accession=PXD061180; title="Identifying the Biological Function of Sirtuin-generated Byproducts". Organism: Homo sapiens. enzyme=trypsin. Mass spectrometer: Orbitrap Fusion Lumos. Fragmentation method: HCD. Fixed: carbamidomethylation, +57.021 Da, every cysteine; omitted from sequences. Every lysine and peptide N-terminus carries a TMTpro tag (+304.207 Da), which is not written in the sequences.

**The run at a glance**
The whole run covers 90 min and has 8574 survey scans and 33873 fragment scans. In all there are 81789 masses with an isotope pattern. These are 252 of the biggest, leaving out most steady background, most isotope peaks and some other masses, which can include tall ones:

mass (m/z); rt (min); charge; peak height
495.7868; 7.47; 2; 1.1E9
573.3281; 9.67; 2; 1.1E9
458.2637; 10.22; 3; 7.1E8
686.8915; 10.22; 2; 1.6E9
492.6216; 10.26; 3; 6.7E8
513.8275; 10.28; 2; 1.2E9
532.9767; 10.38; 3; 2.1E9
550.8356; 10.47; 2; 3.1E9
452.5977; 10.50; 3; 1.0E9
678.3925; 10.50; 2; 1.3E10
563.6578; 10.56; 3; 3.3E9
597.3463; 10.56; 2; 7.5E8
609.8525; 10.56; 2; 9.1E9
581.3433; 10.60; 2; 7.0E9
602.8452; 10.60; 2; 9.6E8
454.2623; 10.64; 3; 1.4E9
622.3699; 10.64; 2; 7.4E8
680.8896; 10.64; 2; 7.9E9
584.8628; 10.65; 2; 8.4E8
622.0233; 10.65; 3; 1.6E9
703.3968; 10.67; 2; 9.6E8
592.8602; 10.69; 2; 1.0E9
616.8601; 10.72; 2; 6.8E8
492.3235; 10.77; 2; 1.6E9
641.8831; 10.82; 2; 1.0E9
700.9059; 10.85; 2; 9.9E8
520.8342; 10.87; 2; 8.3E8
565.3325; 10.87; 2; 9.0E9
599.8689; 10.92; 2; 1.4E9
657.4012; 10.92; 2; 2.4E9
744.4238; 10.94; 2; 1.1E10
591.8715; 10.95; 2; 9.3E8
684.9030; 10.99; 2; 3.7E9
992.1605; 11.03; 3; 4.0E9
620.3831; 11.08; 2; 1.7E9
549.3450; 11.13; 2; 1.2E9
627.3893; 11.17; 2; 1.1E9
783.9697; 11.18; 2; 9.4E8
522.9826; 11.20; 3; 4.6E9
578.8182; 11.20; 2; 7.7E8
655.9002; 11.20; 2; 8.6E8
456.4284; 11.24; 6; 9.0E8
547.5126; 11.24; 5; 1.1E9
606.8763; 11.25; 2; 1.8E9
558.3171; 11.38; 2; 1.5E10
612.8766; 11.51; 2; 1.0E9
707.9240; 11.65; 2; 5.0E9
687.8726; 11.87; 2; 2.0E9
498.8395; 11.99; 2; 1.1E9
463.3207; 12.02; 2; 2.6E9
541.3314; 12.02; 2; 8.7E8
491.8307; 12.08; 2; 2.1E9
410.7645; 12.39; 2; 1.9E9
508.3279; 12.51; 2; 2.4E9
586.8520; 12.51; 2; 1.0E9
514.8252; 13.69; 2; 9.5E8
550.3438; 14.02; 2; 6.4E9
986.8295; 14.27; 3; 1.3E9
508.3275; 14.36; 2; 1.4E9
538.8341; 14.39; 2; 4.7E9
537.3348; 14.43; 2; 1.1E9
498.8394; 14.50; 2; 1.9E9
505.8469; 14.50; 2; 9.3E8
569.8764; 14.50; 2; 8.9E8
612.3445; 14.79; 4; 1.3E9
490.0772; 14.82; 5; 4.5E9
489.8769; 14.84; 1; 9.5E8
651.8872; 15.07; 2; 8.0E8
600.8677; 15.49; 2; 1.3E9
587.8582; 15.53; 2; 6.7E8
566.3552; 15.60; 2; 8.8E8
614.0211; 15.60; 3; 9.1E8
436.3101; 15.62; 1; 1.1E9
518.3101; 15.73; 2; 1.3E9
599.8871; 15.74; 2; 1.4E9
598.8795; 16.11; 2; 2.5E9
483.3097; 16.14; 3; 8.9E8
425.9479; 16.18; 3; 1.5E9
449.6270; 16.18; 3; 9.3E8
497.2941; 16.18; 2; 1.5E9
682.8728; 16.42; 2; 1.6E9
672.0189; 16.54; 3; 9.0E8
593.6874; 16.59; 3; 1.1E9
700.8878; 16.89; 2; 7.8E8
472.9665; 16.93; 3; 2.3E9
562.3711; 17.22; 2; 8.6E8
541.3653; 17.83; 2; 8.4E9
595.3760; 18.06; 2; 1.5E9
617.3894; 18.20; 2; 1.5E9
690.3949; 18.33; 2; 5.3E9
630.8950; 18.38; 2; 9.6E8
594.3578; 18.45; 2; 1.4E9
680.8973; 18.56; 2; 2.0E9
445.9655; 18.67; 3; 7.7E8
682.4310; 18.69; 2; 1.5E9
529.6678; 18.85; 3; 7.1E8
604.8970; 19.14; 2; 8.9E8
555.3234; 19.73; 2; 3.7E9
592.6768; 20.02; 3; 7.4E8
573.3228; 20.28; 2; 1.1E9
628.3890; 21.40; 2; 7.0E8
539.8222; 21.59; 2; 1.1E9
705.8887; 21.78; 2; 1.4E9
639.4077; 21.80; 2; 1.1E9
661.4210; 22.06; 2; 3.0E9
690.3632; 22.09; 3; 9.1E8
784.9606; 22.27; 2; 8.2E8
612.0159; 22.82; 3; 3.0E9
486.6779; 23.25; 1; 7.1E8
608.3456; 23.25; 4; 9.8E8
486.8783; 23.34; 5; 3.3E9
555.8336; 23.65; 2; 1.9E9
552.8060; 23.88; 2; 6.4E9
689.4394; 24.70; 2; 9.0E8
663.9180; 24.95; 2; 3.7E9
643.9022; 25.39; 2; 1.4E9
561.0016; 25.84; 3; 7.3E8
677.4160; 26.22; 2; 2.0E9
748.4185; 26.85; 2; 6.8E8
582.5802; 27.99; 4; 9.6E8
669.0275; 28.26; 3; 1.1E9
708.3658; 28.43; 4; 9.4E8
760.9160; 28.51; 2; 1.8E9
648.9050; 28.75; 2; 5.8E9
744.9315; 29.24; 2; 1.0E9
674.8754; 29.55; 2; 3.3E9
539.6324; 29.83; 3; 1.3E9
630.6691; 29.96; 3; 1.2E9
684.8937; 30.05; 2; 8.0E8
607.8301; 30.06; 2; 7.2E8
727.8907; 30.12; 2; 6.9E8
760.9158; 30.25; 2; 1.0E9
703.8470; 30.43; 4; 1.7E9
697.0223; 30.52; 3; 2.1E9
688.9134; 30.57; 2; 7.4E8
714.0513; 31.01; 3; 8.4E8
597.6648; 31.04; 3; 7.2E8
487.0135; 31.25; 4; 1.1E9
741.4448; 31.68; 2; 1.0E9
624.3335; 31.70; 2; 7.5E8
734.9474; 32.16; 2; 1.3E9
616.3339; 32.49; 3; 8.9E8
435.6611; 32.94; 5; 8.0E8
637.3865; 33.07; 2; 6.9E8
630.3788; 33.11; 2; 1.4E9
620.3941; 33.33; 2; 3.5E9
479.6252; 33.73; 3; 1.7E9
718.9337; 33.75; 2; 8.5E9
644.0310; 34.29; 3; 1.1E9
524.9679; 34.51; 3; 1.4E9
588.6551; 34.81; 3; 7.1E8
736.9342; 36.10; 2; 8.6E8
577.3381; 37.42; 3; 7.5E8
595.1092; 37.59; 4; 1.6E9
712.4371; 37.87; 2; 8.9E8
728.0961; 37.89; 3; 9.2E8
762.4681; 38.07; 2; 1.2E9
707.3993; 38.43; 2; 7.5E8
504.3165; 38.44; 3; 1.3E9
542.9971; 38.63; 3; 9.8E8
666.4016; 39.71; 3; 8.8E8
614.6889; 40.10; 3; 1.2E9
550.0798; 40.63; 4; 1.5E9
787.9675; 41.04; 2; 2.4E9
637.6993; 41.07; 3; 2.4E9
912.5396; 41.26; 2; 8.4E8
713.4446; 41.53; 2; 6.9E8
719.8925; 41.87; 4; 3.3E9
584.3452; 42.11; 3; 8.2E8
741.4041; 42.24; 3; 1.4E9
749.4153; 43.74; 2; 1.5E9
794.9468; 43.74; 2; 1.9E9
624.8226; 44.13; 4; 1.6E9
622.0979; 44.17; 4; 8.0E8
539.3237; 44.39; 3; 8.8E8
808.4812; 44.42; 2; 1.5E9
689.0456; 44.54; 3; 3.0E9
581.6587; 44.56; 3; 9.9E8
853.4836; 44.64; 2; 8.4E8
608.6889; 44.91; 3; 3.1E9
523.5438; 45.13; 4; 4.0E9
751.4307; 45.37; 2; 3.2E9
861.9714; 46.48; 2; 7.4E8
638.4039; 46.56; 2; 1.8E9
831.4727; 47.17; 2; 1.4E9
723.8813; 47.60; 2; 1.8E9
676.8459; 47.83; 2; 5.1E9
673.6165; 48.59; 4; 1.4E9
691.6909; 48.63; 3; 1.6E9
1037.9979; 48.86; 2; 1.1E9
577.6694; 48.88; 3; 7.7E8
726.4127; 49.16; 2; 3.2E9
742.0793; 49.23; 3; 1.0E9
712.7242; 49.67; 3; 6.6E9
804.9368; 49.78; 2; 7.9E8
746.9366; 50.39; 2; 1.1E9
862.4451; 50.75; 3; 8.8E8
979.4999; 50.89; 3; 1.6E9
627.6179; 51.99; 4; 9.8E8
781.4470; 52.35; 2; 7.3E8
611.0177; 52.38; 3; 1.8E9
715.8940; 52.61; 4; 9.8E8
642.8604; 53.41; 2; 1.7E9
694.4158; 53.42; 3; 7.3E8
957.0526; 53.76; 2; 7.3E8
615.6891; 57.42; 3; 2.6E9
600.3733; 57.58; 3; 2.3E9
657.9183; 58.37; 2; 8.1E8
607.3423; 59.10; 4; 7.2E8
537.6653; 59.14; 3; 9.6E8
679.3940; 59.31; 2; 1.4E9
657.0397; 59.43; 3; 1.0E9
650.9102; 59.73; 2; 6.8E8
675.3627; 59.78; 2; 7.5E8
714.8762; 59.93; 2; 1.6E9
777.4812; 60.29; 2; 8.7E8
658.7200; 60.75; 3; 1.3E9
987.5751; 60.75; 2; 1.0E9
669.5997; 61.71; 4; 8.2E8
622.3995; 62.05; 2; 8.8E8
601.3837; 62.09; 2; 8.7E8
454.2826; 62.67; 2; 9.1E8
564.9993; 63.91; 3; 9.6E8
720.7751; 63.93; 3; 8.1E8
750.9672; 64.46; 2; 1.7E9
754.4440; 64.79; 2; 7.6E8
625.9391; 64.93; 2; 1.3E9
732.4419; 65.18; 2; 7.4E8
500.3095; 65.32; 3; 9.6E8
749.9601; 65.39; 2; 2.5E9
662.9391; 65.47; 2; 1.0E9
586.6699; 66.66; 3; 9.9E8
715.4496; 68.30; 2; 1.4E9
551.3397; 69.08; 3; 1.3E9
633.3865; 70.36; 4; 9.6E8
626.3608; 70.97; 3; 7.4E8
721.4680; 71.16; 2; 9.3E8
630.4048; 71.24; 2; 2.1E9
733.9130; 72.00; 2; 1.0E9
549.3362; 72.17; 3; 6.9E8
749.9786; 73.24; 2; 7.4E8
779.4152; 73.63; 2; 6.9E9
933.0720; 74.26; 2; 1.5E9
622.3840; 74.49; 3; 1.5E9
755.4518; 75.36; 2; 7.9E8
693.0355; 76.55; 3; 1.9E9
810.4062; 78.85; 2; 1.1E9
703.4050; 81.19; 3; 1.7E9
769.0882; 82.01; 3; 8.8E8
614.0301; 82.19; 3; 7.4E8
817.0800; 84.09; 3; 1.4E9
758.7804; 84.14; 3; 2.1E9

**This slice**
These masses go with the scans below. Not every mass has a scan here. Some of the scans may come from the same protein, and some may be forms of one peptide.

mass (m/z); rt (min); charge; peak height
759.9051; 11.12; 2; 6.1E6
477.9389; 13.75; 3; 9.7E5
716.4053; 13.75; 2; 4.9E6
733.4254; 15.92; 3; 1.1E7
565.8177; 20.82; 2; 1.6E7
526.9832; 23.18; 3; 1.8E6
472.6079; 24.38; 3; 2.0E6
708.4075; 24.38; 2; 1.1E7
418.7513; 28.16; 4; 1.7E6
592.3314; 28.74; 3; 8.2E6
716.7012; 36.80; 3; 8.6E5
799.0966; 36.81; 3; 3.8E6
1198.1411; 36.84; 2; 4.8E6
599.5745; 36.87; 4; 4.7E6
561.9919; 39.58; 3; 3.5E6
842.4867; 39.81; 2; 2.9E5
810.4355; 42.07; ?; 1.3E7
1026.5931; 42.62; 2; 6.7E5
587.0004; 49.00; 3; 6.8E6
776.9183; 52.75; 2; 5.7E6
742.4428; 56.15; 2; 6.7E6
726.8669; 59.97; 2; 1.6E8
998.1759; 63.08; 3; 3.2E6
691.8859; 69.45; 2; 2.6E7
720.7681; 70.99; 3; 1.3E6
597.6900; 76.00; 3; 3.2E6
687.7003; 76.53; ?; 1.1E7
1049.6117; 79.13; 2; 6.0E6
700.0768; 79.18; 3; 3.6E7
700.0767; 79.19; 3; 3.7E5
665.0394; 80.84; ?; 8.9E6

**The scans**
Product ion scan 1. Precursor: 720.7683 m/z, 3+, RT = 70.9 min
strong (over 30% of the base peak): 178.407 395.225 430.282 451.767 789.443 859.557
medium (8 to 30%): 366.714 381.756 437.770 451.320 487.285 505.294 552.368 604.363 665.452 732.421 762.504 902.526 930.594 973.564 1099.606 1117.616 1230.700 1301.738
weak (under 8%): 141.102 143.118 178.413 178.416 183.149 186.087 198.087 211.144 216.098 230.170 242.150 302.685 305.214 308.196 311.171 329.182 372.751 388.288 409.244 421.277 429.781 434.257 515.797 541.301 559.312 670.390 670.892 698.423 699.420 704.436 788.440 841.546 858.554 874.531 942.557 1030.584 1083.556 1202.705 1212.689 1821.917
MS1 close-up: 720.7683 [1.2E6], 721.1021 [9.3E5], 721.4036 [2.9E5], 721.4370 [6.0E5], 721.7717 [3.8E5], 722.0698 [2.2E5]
First choice: EAVQGIAGSLAPPLTK
Posterior probability: 0.99
Runners-up: none in contention
Source protein: Beta/gamma crystallin domain-containing protein 2 (CRYBG2, Q8N1P7)
Peak assignments: y_1 451.320, y_2 552.368, y_3 665.452, y_4 762.504, y_4++ 381.756, y_5 859.557, y_5++ 430.282, y_6 930.594, b_1 434.257, b_2 505.294, b_3 604.363, b_4 732.421, b_5 789.443, b_6 902.526, b_7 973.564, b_8 1030.584, b_9 1117.616, b_10 1230.700, b_11 1301.738, y_4-H2O++ 372.751, y_5-H2O 841.546, y_5-H2O++ 421.277, b_2-H2O 487.285, b_9-H2O 1099.606, b_10-H2O 1212.689, a_6 874.531, a_10 1202.705, int. PL-CO 183.149, int. QG 186.087, int. AGS-H2O 198.087, int. PL 211.144, int. AGS 216.098, int. GIA 242.150, int. PPL 308.196, int. IAGS 329.182, int. PPLT 409.244, whole tag 305.214

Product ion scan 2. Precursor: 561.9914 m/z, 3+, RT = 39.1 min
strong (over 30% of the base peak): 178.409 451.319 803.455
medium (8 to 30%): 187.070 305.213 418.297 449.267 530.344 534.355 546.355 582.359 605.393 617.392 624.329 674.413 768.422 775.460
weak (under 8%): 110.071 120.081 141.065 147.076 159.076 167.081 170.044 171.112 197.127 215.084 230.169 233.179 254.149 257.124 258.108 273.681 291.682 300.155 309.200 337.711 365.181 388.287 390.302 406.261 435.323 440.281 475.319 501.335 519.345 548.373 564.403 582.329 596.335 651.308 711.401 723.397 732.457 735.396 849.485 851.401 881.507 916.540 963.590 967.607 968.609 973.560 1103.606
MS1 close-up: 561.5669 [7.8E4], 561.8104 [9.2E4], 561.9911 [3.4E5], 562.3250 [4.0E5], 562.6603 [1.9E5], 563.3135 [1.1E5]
First choice: IQAGEIGEMK
Posterior probability: 0.99
Runners-up: none in contention
Source protein: Y-box-binding protein 3 (YBX3, P16989)
Peak assignments: y_1 451.319, y_2 582.359, y_2++ 291.682, y_3 711.401, y_4 768.422, y_5 881.507, b_1 418.297, b_2 546.355, b_3 617.392, b_4 674.413, b_5 803.455, b_6 916.540, b_7 973.560, a_1 390.302, a_5 775.460, int. GE-CO 159.076, int. IG 171.112, int. GE 187.070, int. QAG 257.124, int. AGE 258.108, int. GEI 300.155, whole tag 305.213

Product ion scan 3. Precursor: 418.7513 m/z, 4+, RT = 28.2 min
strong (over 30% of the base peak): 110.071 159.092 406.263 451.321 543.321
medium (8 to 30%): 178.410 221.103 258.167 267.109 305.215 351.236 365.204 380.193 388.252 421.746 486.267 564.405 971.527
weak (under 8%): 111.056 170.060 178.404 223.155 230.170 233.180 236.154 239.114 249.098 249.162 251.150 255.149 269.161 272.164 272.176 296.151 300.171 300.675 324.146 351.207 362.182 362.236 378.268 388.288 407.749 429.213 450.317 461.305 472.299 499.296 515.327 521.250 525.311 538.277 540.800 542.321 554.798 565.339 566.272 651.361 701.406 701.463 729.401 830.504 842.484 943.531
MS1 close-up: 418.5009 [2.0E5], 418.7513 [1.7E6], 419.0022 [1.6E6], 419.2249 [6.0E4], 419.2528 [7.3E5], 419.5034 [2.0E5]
First choice: THWLEHIK
Posterior probability: 0.99
Runners-up: none in contention
Source protein: Phosphatidylinositol-3,5-bisphosphate 3-phosphatase MTMR2 (MTMR2, Q13614) (or a close relative)
Peak assignments: y_1 451.321, y_2 564.405, y_3 701.463, y_3++ 351.236, y_4 830.504, y_5++ 472.299, y_6++ 565.339, b_1 406.263, b_2 543.321, b_2++ 272.164, b_3 729.401, b_3++ 365.204, b_4 842.484, b_4++ 421.746, b_5 971.527, b_5++ 486.267, b_6++ 554.798, b_2-H2O 525.311, a_1 378.268, a_2 515.327, a_3 701.406, a_5 943.531, int. HI-CO 223.155, int. EH-CO 239.114, int. EH-H2O 249.098, int. HI 251.150, int. EH 267.109, int. WL-CO 272.176, int. HW-CO 296.151, int. WL 300.171, int. HW 324.146, int. LEH-H2O 362.182, int. LEH 380.193, int. WLE 429.213, int. HWLE 566.272, imm(H) 110.071, imm(W) 159.092, whole tag 305.215

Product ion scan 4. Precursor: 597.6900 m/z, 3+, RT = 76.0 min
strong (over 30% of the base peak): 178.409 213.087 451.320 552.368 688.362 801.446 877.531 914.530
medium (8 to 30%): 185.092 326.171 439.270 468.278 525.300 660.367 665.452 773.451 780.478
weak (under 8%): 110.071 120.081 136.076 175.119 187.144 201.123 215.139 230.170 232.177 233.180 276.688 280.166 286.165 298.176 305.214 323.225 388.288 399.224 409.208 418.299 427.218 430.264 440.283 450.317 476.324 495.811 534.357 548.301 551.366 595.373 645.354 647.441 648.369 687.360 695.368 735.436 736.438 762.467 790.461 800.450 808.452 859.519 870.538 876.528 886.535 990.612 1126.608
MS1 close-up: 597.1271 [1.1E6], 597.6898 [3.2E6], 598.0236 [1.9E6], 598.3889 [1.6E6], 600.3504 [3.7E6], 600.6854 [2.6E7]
First choice: YGYILPDITK
Posterior probability: 0.99
Runners-up: none in contention
Source protein: Large ribosomal subunit protein uL15m (MRPL15, Q9P015)
Peak assignments: y_1 451.320, y_2 552.368, y_2++ 276.688, y_3 665.452, y_4 780.478, y_5 877.531, y_5++ 439.270, y_6 990.612, y_6++ 495.811, b_1 468.278, b_2 525.300, b_3 688.362, b_4 801.446, b_5 914.530, b_7 1126.608, y_2-H2O 534.357, y_3-H2O 647.441, y_4-H2O 762.467, y_5-H2O 859.519, y_5-H2O++ 430.264, a_1 440.283, a_3 660.367, a_4 773.451, a_5 886.535, int. PD-CO 185.092, int. IT-CO 187.144, int. PD 213.087, int. IT 215.139, int. LPD 326.171, int. PDIT 427.218, imm(Y) 136.076, whole tag 305.214

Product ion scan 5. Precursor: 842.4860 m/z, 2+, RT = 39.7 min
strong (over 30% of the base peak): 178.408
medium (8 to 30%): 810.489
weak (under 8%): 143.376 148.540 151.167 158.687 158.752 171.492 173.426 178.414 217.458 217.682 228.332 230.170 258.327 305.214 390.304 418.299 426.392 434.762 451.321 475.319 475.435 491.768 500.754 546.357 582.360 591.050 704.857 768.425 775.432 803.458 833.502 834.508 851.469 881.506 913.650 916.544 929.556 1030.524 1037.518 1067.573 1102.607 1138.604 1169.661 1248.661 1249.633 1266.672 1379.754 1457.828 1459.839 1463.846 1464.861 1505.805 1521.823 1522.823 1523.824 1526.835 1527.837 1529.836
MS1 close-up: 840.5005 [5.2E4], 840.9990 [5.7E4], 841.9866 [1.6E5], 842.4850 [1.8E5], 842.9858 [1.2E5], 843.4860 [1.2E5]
Same neutral mass as scan 2, in a different charge state. The peaks in common include scan 2's b_1, b_2, b_5, b_6, y_1, y_2, y_4 and y_5.
First choice: IQAGEIGEMK
Posterior probability: 0.99
Runners-up: none in contention
Source protein: Y-box-binding protein 3 (YBX3, P16989)
Peak assignments: y_1 451.321, y_2 582.360, y_4 768.425, y_5 881.506, y_7 1067.573, y_8 1138.604, y_9 1266.672, b_1 418.299, b_2 546.357, b_5 803.458, b_6 916.544, b_8 1102.607, y_9-H2O 1248.661, y_9-NH3 1249.633, a_1 390.304, whole tag 305.214

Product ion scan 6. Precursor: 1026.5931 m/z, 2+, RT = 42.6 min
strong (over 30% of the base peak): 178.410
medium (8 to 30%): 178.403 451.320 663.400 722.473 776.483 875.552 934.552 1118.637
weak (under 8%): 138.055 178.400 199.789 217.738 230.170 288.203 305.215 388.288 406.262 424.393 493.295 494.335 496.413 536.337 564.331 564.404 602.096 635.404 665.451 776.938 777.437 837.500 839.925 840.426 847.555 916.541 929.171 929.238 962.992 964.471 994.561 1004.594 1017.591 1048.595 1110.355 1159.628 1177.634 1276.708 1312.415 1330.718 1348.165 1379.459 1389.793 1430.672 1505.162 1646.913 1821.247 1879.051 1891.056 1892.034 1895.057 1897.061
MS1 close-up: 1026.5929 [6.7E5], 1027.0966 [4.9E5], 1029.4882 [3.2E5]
First choice: TSAVIVENPDGTLK
Posterior probability: 0.99
Runners-up: none in contention
Source protein: Triple functional domain protein (TRIO, O75962)
Peak assignments: y_1 451.320, y_2 564.404, y_3 665.451, y_4 722.473, y_5 837.500, y_6 934.552, y_7 1048.595, y_8 1177.634, y_9 1276.708, y_10 1389.793, b_1 406.262, b_2 493.295, b_3 564.331, b_4 663.400, b_5 776.483, b_6 875.552, b_7 1004.594, b_8 1118.637, b_10 1330.718, y_6-H2O 916.541, y_8-H2O 1159.628, a_3 536.337, a_4 635.404, a_6 847.555, p-H2O++ 1017.591, whole tag 305.215

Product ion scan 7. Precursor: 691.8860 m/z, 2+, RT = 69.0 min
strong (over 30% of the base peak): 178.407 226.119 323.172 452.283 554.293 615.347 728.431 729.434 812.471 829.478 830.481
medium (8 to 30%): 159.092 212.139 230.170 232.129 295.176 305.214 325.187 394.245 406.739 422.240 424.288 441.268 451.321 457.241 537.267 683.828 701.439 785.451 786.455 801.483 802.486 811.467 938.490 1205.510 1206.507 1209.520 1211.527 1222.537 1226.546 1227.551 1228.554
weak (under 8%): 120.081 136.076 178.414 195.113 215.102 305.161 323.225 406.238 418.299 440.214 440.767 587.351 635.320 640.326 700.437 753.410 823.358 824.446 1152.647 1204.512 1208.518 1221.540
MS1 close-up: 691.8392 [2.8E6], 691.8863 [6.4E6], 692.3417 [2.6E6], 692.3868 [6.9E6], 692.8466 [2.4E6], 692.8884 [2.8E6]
First choice: FYLTPPQVN
Posterior probability: 0.99
Runners-up: none in contention
Source protein: [Pyruvate dehydrogenase [acetyl-transferring]]-phosphatase 1, mitochondrial (PDP1, Q9P0J1)
Peak assignments: y_2 232.129, y_4 457.241, y_5 554.293, b_1 452.283, b_2 615.347, b_3 728.431, b_4 829.478, y_2-NH3 215.102, y_4-NH3 440.214, y_5-NH3 537.267, b_4-H2O 811.467, a_1 424.288, a_2 587.351, a_3 700.437, a_4 801.483, int. PPQ 323.172, int. PQV 325.187, int. PPQV 422.240, imm(F) 120.081, imm(Y) 136.076, whole tag 305.214

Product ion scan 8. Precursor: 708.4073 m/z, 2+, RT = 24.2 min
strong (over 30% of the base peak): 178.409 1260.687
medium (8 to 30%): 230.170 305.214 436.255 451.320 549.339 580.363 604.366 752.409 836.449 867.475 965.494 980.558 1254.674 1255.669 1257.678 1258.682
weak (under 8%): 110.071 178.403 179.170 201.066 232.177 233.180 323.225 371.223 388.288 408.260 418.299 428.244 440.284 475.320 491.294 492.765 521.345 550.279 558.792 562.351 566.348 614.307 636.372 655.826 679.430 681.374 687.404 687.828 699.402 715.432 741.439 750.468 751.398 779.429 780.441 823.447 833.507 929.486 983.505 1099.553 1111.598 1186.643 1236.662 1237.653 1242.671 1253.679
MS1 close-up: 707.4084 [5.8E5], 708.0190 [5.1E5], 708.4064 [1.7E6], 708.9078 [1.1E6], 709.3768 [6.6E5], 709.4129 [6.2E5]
First choice: MLSAEEK
Posterior probability: 0.95
Runners-up: none in contention
Source protein: Hemoglobin fetal subunit beta (P02081, Bos taurus) (or a close relative), a common contaminant
Peak assignments: y_1 451.320, y_2 580.363, y_4 780.441, y_5 867.475, y_6 980.558, b_1 436.255, b_2 549.339, b_3 636.372, b_5 836.449, b_6 965.494, y_2-H2O 562.351, a_1 408.260, a_2 521.345, p-H2O++ 699.402, whole tag 305.214

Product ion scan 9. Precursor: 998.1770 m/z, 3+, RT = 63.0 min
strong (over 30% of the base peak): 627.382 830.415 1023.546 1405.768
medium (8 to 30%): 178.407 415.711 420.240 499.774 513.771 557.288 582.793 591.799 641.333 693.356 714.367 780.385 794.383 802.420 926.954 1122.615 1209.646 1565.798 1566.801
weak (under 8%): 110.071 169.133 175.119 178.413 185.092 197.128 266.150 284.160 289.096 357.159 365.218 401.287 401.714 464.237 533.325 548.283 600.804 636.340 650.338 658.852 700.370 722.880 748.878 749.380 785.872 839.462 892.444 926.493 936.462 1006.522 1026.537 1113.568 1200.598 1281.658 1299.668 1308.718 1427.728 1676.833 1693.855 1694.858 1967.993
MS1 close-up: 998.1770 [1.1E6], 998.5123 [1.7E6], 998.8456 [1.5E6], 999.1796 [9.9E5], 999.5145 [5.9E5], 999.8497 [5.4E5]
First choice: DLCHPVSSVQCPVSVPSPDPELLR
Posterior probability: 0.99
Runners-up: none in contention
Source protein: Integrator complex assembly factor WDR73 (WDR73, Q6P4I2)
Peak assignments: y_1 175.119, y_3 401.287, y_5 627.382, y_7 839.462, y_8 926.493, y_9 1023.546, y_10 1122.615, y_11 1209.646, y_12 1308.718, y_13 1405.768, y_14 1565.798, y_15 1693.855, b_1 420.240, b_2 533.325, b_3 693.356, b_4 830.415, b_4++ 415.711, b_5++ 464.237, b_6 1026.537, b_6++ 513.771, b_7 1113.568, b_7++ 557.288, b_8 1200.598, b_8++ 600.804, b_9 1299.668, b_9++ 650.338, b_10 1427.728, b_10++ 714.367, b_11++ 794.383, b_13++ 892.444, y_9-NH3 1006.522, y_15-NH3 1676.833, b_7-H2O++ 548.283, b_8-H2O++ 591.799, b_9-H2O 1281.658, b_9-H2O++ 641.333, b_11-NH3++ 785.872, b_14-H2O++ 926.954, a_4 802.420, int. PV-CO 169.133, int. PS 185.092, int. PV 197.128, int. PVS-H2O 266.150, int. PVS 284.160, int. QC 289.096, int. CPV 357.159, imm(H) 110.071, y_14 M+1 1566.801, y_15 M+1 1694.858

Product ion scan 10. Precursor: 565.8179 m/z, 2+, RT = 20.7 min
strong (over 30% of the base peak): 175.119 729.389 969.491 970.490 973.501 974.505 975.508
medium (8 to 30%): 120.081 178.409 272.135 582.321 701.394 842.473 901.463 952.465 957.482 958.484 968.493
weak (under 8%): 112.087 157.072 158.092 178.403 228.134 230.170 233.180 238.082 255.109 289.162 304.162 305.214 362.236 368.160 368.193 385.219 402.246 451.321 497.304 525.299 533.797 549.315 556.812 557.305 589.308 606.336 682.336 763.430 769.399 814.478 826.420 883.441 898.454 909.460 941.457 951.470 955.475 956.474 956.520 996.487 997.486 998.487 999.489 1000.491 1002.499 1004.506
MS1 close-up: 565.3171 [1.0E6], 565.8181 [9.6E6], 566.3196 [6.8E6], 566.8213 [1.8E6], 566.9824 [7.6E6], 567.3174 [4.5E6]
First choice: GYGFINR
Posterior probability: 0.99
Runners-up: none in contention
Source protein: Y-box-binding protein 3 (YBX3, P16989) (or a close relative)
Peak assignments: y_1 175.119, y_2 289.162, y_3 402.246, y_4 549.315, y_5 606.336, y_6 769.399, b_1 362.236, b_2 525.299, b_3 582.321, b_4 729.389, b_5 842.473, b_6 956.520, y_1-NH3 158.092, y_2-NH3 272.135, y_3-NH3 385.219, y_5-NH3 589.308, a_2 497.304, a_4 701.394, a_5 814.478, p-H2O++ 556.812, p-NH3++ 557.305, int. YGF 368.160, imm(R-NH3) 112.087, imm(F) 120.081, whole tag 305.214

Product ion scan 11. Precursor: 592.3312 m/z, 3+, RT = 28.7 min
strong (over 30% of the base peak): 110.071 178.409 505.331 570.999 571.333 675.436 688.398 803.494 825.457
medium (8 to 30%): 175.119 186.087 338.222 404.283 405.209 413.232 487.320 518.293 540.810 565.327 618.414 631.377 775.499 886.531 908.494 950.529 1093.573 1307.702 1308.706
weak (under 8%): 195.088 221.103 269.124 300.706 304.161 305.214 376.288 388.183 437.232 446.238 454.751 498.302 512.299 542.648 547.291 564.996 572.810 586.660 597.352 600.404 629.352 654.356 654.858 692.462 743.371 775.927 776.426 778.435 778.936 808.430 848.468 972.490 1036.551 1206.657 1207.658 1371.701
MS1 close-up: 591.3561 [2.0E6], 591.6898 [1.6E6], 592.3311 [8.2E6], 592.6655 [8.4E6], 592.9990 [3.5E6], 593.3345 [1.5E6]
First choice: VTLGQM[Oxidation]HGLLTER
Posterior probability: 0.99
Runners-up: none in contention
Source protein: [Pyruvate dehydrogenase [acetyl-transferring]]-phosphatase 1, mitochondrial (PDP1, Q9P0J1)
Peak assignments: y_1 175.119, y_2 304.161, y_3 405.209, y_4 518.293, y_5 631.377, y_6 688.398, y_7 825.457, y_7++ 413.232, y_8 972.490, y_12 1371.701, b_1 404.283, b_2 505.331, b_3 618.414, b_4 675.436, b_5 803.494, b_6 950.529, b_8++ 572.810, b_9++ 629.352, y_3-NH3 388.183, y_7-NH3 808.430, y_8-CH4SO 908.494, y_9-CH4SO 1036.551, y_10-CH4SO 1093.573, y_11-CH4SO 1206.657, y_12-CH4SO 1307.702, b_2-H2O 487.320, b_3-H2O 600.404, b_6-CH4SO 886.531, a_1 376.288, a_5 775.499, p-CH4SO+++ 570.999, p-NH3+++ 586.660, int. GQ 186.087, int. HG 195.088, imm(H) 110.071, whole tag 305.214, p-CH4SO+++ M+1 571.333, y_11-CH4SO M+1 1207.658, y_12-CH4SO M+1 1308.706

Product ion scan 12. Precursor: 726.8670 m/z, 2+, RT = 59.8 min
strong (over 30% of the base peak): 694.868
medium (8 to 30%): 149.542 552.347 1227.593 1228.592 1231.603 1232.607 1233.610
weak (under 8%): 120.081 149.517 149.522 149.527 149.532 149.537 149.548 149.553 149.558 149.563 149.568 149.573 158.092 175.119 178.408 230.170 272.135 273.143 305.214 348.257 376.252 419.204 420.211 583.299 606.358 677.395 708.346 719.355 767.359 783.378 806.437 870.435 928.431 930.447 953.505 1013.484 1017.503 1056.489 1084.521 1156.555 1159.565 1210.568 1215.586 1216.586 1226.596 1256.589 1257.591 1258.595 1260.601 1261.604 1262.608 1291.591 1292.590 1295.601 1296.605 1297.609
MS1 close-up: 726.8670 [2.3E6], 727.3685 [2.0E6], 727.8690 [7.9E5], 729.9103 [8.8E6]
First choice: AM[Oxidation]FAEFFGGR
Posterior probability: 0.90
Runners-up: none in contention
Source protein: DnaJ homolog subfamily B member 1 (DNAJB1, P25685)
Peak assignments: y_1 175.119, y_5 583.299, y_7 783.378, y_8 930.447, b_1 376.252, b_5 870.435, b_6 1017.503, y_1-NH3 158.092, y_3-NH3 272.135, y_4-NH3 419.204, y_9-CH4SO 1013.484, b_3-CH4SO 606.358, b_4-CH4SO 677.395, b_5-CH4SO 806.437, b_6-CH4SO 953.505, b_9-H2O 1260.601, a_1 348.257, p-CH4SO++ 694.868, imm(F) 120.081, whole tag 305.214, b_9-H2O M+1 1261.604, b_9-H2O M+2 1262.608

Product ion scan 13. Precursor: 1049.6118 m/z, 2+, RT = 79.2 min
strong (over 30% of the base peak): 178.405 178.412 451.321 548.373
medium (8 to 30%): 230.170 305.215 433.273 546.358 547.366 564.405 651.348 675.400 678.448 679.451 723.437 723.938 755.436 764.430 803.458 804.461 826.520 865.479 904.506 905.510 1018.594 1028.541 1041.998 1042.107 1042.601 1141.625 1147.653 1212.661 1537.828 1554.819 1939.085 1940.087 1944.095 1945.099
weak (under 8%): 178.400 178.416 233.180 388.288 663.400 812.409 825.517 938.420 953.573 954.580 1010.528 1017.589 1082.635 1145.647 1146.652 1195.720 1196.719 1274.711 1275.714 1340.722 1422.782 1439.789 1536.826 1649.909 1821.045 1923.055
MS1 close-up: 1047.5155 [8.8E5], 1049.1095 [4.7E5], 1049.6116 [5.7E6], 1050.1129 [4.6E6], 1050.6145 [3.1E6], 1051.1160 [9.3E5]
First choice: QLEQTLQQFNIK
Posterior probability: 0.99
Runners-up: none in contention
Source protein: Arfaptin-2 (ARFIP2, P53365)
Peak assignments: y_1 451.321, y_2 564.405, y_3 678.448, y_4 825.517, y_5 953.573, b_1 433.273, b_2 546.358, b_3 675.400, b_4 803.458, b_5 904.506, b_6 1017.589, b_7 1145.647, whole tag 305.215, b_5 M+1 905.510, y_5 M+1 954.580, b_7 M+1 1146.652

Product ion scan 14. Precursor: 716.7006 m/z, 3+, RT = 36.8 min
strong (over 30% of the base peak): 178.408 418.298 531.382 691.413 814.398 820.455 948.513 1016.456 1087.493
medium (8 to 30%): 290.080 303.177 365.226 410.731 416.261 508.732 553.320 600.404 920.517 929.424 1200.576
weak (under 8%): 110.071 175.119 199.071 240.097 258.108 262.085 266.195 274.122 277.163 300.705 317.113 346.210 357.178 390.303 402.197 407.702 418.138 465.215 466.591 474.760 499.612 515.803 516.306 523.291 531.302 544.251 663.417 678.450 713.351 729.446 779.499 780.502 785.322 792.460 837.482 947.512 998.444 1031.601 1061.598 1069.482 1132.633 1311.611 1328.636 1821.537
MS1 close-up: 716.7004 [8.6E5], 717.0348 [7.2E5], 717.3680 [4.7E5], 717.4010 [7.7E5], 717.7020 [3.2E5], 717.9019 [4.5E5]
First choice: ILCEQIASDTCHLQR
Posterior probability: 0.99
Runners-up: none in contention
Source protein: NACHT, LRR and PYD domains-containing protein 2 (NLRP2, Q9NX02)
Peak assignments: y_1 175.119, y_2 303.177, y_3 416.261, y_4 553.320, y_4++ 277.163, y_5 713.351, y_5++ 357.178, y_6 814.398, y_6++ 407.702, y_7 929.424, y_7++ 465.215, y_8 1016.456, y_8++ 508.732, y_9 1087.493, y_9++ 544.251, y_10 1200.576, y_11 1328.636, b_1 418.298, b_2 531.382, b_3 691.413, b_4 820.455, b_5 948.513, b_6 1061.598, b_7 1132.633, y_8-H2O 998.444, y_9-H2O 1069.482, y_11-NH3 1311.611, a_1 390.303, a_3 663.417, a_4 792.460, a_5 920.517, int. EQ-H2O 240.097, int. EQ 258.108, int. TC 262.085, int. LC 274.122, int. CE 290.080, int. CEQ 418.138, imm(H) 110.071

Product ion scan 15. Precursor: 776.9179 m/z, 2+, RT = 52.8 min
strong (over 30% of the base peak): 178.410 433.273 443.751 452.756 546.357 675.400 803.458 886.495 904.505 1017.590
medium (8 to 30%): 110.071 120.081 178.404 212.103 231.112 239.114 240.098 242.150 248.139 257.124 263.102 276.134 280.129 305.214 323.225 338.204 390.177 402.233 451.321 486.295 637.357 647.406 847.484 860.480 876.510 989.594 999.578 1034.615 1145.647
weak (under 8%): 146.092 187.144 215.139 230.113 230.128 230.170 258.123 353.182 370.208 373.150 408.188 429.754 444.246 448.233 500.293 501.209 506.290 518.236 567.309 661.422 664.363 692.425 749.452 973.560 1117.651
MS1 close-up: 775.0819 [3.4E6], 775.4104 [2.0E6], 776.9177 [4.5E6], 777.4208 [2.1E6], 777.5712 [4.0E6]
Relative to scan 13, the neutral mass is about 545.39 Da lighter. Recurring here: scan 13's b_1, b_2, b_3, b_4, b_5, b_6 and b_7. Moved by the same mass: scan 13's y_4 to 280.129 (y_2 here), y_5 to 408.188 (y_3 here).
First choice: QLEQTLQQFN
Posterior probability: 0.99
Runners-up: none in contention
Source protein: Arfaptin-2 (ARFIP2, P53365)
Peak assignments: y_2 280.129, y_3 408.188, b_1 433.273, b_2 546.357, b_3 675.400, b_4 803.458, b_5 904.505, b_6 1017.590, b_7 1145.647, y_2-NH3 263.102, y_3-H2O 390.177, y_4-H2O 518.236, b_5-H2O 886.495, b_6-H2O 999.578, a_3 647.406, a_5 876.510, a_6 989.594, a_7 1117.651, int. TL-CO 187.144, int. QT-H2O 212.103, int. TL 215.139, int. QT 230.113, int. LQ 242.150, int. QF-CO 248.139, int. QQ 257.124, int. QF 276.134, int. LQQ 370.208, imm(F) 120.081, whole tag 305.214

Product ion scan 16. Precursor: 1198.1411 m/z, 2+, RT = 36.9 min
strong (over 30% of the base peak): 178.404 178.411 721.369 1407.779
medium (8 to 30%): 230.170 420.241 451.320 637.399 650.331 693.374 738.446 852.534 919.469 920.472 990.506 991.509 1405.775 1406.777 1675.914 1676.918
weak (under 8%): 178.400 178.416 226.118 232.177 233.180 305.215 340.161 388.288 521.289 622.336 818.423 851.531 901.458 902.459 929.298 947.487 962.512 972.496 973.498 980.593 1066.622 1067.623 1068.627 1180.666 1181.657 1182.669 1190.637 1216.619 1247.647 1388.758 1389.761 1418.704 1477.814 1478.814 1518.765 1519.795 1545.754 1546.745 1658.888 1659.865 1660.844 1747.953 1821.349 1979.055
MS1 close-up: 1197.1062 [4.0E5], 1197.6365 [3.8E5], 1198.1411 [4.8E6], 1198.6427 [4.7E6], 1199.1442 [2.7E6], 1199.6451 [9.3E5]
First choice: DTEAPTAPQNSQLTWK
Posterior probability: 0.99
Runners-up: none in contention
Source protein: Striatin-3 (STRN3, Q13033)
Peak assignments: y_1 451.320, y_2 637.399, y_3 738.446, y_4 851.531, y_6 1066.622, y_7 1180.666, y_9 1405.775, b_1 420.241, b_2 521.289, b_3 650.331, b_4 721.369, b_5 818.423, b_6 919.469, b_7 990.506, y_9-NH3 1388.758, b_6-H2O 901.458, b_7-H2O 972.496, a_3 622.336, a_4 693.374, a_7 962.512, int. PQN 340.161, whole tag 305.215, b_7-H2O M+1 973.498

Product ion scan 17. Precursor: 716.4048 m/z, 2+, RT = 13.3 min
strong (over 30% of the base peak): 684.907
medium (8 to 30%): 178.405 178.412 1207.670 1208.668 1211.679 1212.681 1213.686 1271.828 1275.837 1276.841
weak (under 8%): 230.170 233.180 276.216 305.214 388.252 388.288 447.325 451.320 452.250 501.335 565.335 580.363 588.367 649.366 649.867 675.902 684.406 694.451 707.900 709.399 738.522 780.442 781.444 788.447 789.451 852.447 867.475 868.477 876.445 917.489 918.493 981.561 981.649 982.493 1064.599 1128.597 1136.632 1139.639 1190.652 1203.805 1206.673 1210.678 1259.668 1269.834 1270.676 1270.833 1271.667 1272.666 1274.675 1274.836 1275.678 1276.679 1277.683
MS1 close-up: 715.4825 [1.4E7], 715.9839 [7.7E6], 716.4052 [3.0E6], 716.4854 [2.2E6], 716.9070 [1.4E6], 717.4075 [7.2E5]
Relative to scan 8, this peptide measures about 16.00 Da heavier. Recurring here: scan 8's y_1, y_2, y_4 and y_5. Moved by the same mass: that scan's b_1 to 452.250, b_2 to 565.335, b_5 to 852.447.
First choice: M[Oxidation]LSAEEK
Posterior probability: 0.90
Runners-up: none in contention
Source protein: Hemoglobin fetal subunit beta (P02081, Bos taurus) (or a close relative), a common contaminant
Peak assignments: y_1 451.320, y_2 580.363, y_3 709.399, y_4 780.442, y_5 867.475, b_1 452.250, b_2 565.335, b_5 852.447, b_2-CH4SO 501.335, b_3-CH4SO 588.367, b_5-CH4SO 788.447, b_6-CH4SO 917.489, p-CH4SO++ 684.406, whole tag 305.214

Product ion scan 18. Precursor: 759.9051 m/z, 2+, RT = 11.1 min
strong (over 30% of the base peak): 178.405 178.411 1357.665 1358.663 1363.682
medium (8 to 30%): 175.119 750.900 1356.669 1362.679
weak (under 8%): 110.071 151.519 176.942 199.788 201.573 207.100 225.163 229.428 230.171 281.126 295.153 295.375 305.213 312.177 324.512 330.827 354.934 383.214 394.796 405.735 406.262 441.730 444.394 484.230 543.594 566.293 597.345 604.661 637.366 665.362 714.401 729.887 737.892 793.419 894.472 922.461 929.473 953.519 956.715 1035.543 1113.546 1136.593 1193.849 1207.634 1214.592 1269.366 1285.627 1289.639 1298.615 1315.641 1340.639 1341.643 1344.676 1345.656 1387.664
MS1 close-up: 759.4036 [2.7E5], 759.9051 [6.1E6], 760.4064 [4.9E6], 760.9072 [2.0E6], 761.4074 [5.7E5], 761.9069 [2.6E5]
First choice: TCVQEITAHR
Posterior probability: 0.99
Runners-up: none in contention
Source protein: Striatin-3 (STRN3, Q13033) (or a close relative)
Peak assignments: y_1 175.119, y_2 312.177, y_3 383.214, y_5 597.345, y_8 953.519, y_9 1113.546, b_1 406.262, b_2 566.293, b_3 665.362, b_4 793.419, b_5 922.461, b_6 1035.543, b_7 1136.593, b_8 1207.634, b_9 1344.676, y_2-NH3 295.153, a_3 637.366, a_5 894.472, p-H2O++ 750.900, imm(H) 110.071, whole tag 305.213

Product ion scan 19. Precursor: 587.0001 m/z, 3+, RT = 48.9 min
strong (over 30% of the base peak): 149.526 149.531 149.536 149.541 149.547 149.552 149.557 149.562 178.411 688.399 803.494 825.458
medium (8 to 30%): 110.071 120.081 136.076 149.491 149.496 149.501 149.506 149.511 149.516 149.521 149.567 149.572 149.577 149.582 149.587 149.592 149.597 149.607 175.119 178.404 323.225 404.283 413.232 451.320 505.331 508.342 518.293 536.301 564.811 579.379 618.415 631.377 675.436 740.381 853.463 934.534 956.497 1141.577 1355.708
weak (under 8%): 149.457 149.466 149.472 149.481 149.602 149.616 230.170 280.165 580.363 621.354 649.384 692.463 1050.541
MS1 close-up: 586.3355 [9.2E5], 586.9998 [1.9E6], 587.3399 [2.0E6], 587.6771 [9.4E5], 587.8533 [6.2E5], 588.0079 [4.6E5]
Relative to scan 11, this peptide measures about 15.99 Da lighter. Recurring here: that scan's b_4, b_5, y_1, y_4, y_5, y_6, y_7 and y_7++. Shifted by that mass, divided by the ion's charge: scan 11's b_6 to 934.534, b_8++ to 564.811, b_9++ to 621.354, y_8 to 956.497, y_12 to 1355.708.
First choice: VTLGQMHGLLTER
Posterior probability: 0.99
Runners-up: none in contention
Source protein: [Pyruvate dehydrogenase [acetyl-transferring]]-phosphatase 1, mitochondrial (PDP1, Q9P0J1)
Peak assignments: y_1 175.119, y_4 518.293, y_5 631.377, y_6 688.399, y_7 825.458, y_7++ 413.232, y_8 956.497, y_10 1141.577, y_12 1355.708, b_1 404.283, b_2 505.331, b_3 618.415, b_4 675.436, b_5 803.494, b_6 934.534, b_7++ 536.301, b_8++ 564.811, b_9++ 621.354, imm(H) 110.071

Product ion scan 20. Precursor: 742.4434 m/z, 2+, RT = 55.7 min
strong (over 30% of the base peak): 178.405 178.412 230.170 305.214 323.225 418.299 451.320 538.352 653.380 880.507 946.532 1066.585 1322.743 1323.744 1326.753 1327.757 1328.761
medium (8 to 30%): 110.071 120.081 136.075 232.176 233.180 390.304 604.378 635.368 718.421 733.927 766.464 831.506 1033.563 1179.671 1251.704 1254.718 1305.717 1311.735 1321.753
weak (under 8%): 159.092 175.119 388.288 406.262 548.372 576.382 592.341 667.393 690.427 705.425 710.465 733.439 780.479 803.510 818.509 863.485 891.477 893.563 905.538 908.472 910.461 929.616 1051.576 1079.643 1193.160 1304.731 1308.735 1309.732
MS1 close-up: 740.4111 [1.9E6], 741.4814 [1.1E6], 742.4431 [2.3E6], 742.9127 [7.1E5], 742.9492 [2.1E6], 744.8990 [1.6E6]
First choice: LWNLDSK
Posterior probability: 0.99
Runners-up: none in contention
Source protein: Striatin-3 (STRN3, Q13033)
Peak assignments: y_1 451.320, y_2 538.352, y_3 653.380, y_4 766.464, y_5 880.507, y_6 1066.585, b_1 418.299, b_2 604.378, b_3 718.421, b_4 831.506, b_5 946.532, b_6 1033.563, y_3-H2O 635.368, y_5-NH3 863.485, a_1 390.304, a_2 576.382, a_3 690.427, a_4 803.510, p-H2O++ 733.439, p-NH3++ 733.927, imm(W) 159.092, whole tag 305.214

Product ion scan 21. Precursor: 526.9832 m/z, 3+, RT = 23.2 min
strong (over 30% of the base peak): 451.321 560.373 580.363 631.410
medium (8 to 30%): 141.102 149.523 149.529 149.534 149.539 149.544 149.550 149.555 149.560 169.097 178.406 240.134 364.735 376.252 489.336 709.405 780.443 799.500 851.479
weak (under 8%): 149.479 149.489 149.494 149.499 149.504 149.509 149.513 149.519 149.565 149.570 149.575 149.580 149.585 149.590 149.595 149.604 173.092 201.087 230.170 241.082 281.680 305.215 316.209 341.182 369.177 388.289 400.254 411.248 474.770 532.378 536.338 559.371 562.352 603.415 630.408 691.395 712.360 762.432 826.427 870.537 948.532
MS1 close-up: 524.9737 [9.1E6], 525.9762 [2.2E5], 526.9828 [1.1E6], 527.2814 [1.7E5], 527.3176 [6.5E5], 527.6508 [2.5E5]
First choice: ALAAPAAEEK
Posterior probability: 0.99
Runners-up: none in contention
Source protein: Large neutral amino acids transporter small subunit 1 (SLC7A5, Q01650)
Peak assignments: y_1 451.321, y_2 580.363, y_3 709.405, y_4 780.443, y_5 851.479, y_6 948.532, y_6++ 474.770, b_1 376.252, b_2 489.336, b_3 560.373, b_4 631.410, b_6 799.500, b_7 870.537, y_2-H2O 562.352, y_2-H2O++ 281.680, y_3-H2O 691.395, y_4-H2O 762.432, a_3 532.378, a_4 603.415, int. AP-CO 141.102, int. AP 169.097, int. AE-CO 173.092, int. AE 201.087, int. AAP 240.134, int. PAAE 369.177, whole tag 305.215

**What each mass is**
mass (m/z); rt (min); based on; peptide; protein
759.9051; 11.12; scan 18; TCVQEITAHR; STRN3 (or a close relative)
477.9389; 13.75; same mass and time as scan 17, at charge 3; M[Oxidation]LSAEEK; Hemoglobin fetal subunit beta (P02081) of Bos taurus (or a close relative), a contaminant
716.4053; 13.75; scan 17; M[Oxidation]LSAEEK; Hemoglobin fetal subunit beta (P02081) of Bos taurus (or a close relative), a contaminant
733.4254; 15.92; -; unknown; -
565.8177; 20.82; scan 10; GYGFINR; YBX3 (or a close relative)
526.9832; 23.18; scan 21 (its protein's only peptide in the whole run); ALAAPAAEEK; SLC7A5 (rests on one peptide)
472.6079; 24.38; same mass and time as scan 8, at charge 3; MLSAEEK; Hemoglobin fetal subunit beta (P02081) of Bos taurus (or a close relative), a contaminant
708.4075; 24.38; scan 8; MLSAEEK; Hemoglobin fetal subunit beta (P02081) of Bos taurus (or a close relative), a contaminant
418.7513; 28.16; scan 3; THWLEHIK; MTMR2 (or a close relative)
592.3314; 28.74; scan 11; VTLGQM[Oxidation]HGLLTER; PDP1
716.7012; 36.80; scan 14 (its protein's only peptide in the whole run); ILCEQIASDTCHLQR; NLRP2 (rests on one peptide)
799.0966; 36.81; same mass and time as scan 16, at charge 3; DTEAPTAPQNSQLTWK; STRN3
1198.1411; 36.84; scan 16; DTEAPTAPQNSQLTWK; STRN3
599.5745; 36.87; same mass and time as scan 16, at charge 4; DTEAPTAPQNSQLTWK; STRN3
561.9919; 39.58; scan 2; IQAGEIGEMK; YBX3
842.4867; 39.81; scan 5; IQAGEIGEMK; YBX3
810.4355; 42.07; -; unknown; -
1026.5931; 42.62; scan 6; TSAVIVENPDGTLK; TRIO
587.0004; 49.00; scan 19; VTLGQMHGLLTER; PDP1
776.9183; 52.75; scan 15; QLEQTLQQFN; ARFIP2
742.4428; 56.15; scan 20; LWNLDSK; STRN3
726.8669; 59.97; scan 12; AM[Oxidation]FAEFFGGR; DNAJB1
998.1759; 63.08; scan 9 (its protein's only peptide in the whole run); DLCHPVSSVQCPVSVPSPDPELLR; WDR73 (rests on one peptide)
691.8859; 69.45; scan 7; FYLTPPQVN; PDP1
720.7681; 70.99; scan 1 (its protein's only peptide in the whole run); EAVQGIAGSLAPPLTK; CRYBG2 (rests on one peptide)
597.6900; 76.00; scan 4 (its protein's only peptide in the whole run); YGYILPDITK; MRPL15 (rests on one peptide)
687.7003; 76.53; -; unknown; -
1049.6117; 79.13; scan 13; QLEQTLQQFNIK; ARFIP2
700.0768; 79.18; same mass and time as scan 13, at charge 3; QLEQTLQQFNIK; ARFIP2
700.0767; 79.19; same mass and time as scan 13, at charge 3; QLEQTLQQFNIK; ARFIP2
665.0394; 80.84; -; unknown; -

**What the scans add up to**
- Scans 2, 5 and 10: 2 peptides of Y-box-binding protein 3 (YBX3, P16989). These scans cover residues 103-109 and 259-268 of its 372 residues. 1 of the peptides could also come from a close relative.
- Scans 7, 11 and 19: 2 peptides of [Pyruvate dehydrogenase [acetyl-transferring]]-phosphatase 1, mitochondrial (PDP1, Q9P0J1). These scans cover residues 78-86 and 453-465 of its 537 residues.
- Scans 13 and 15: 2 peptides of Arfaptin-2 (ARFIP2, P53365). These scans cover residues 315-326 of its 341 residues.
- Scans 16, 18 and 20: 3 peptides of Striatin-3 (STRN3, Q13033). These scans cover residues 158-173 and 749-765 of its 797 residues. 1 of the peptides could also come from a close relative.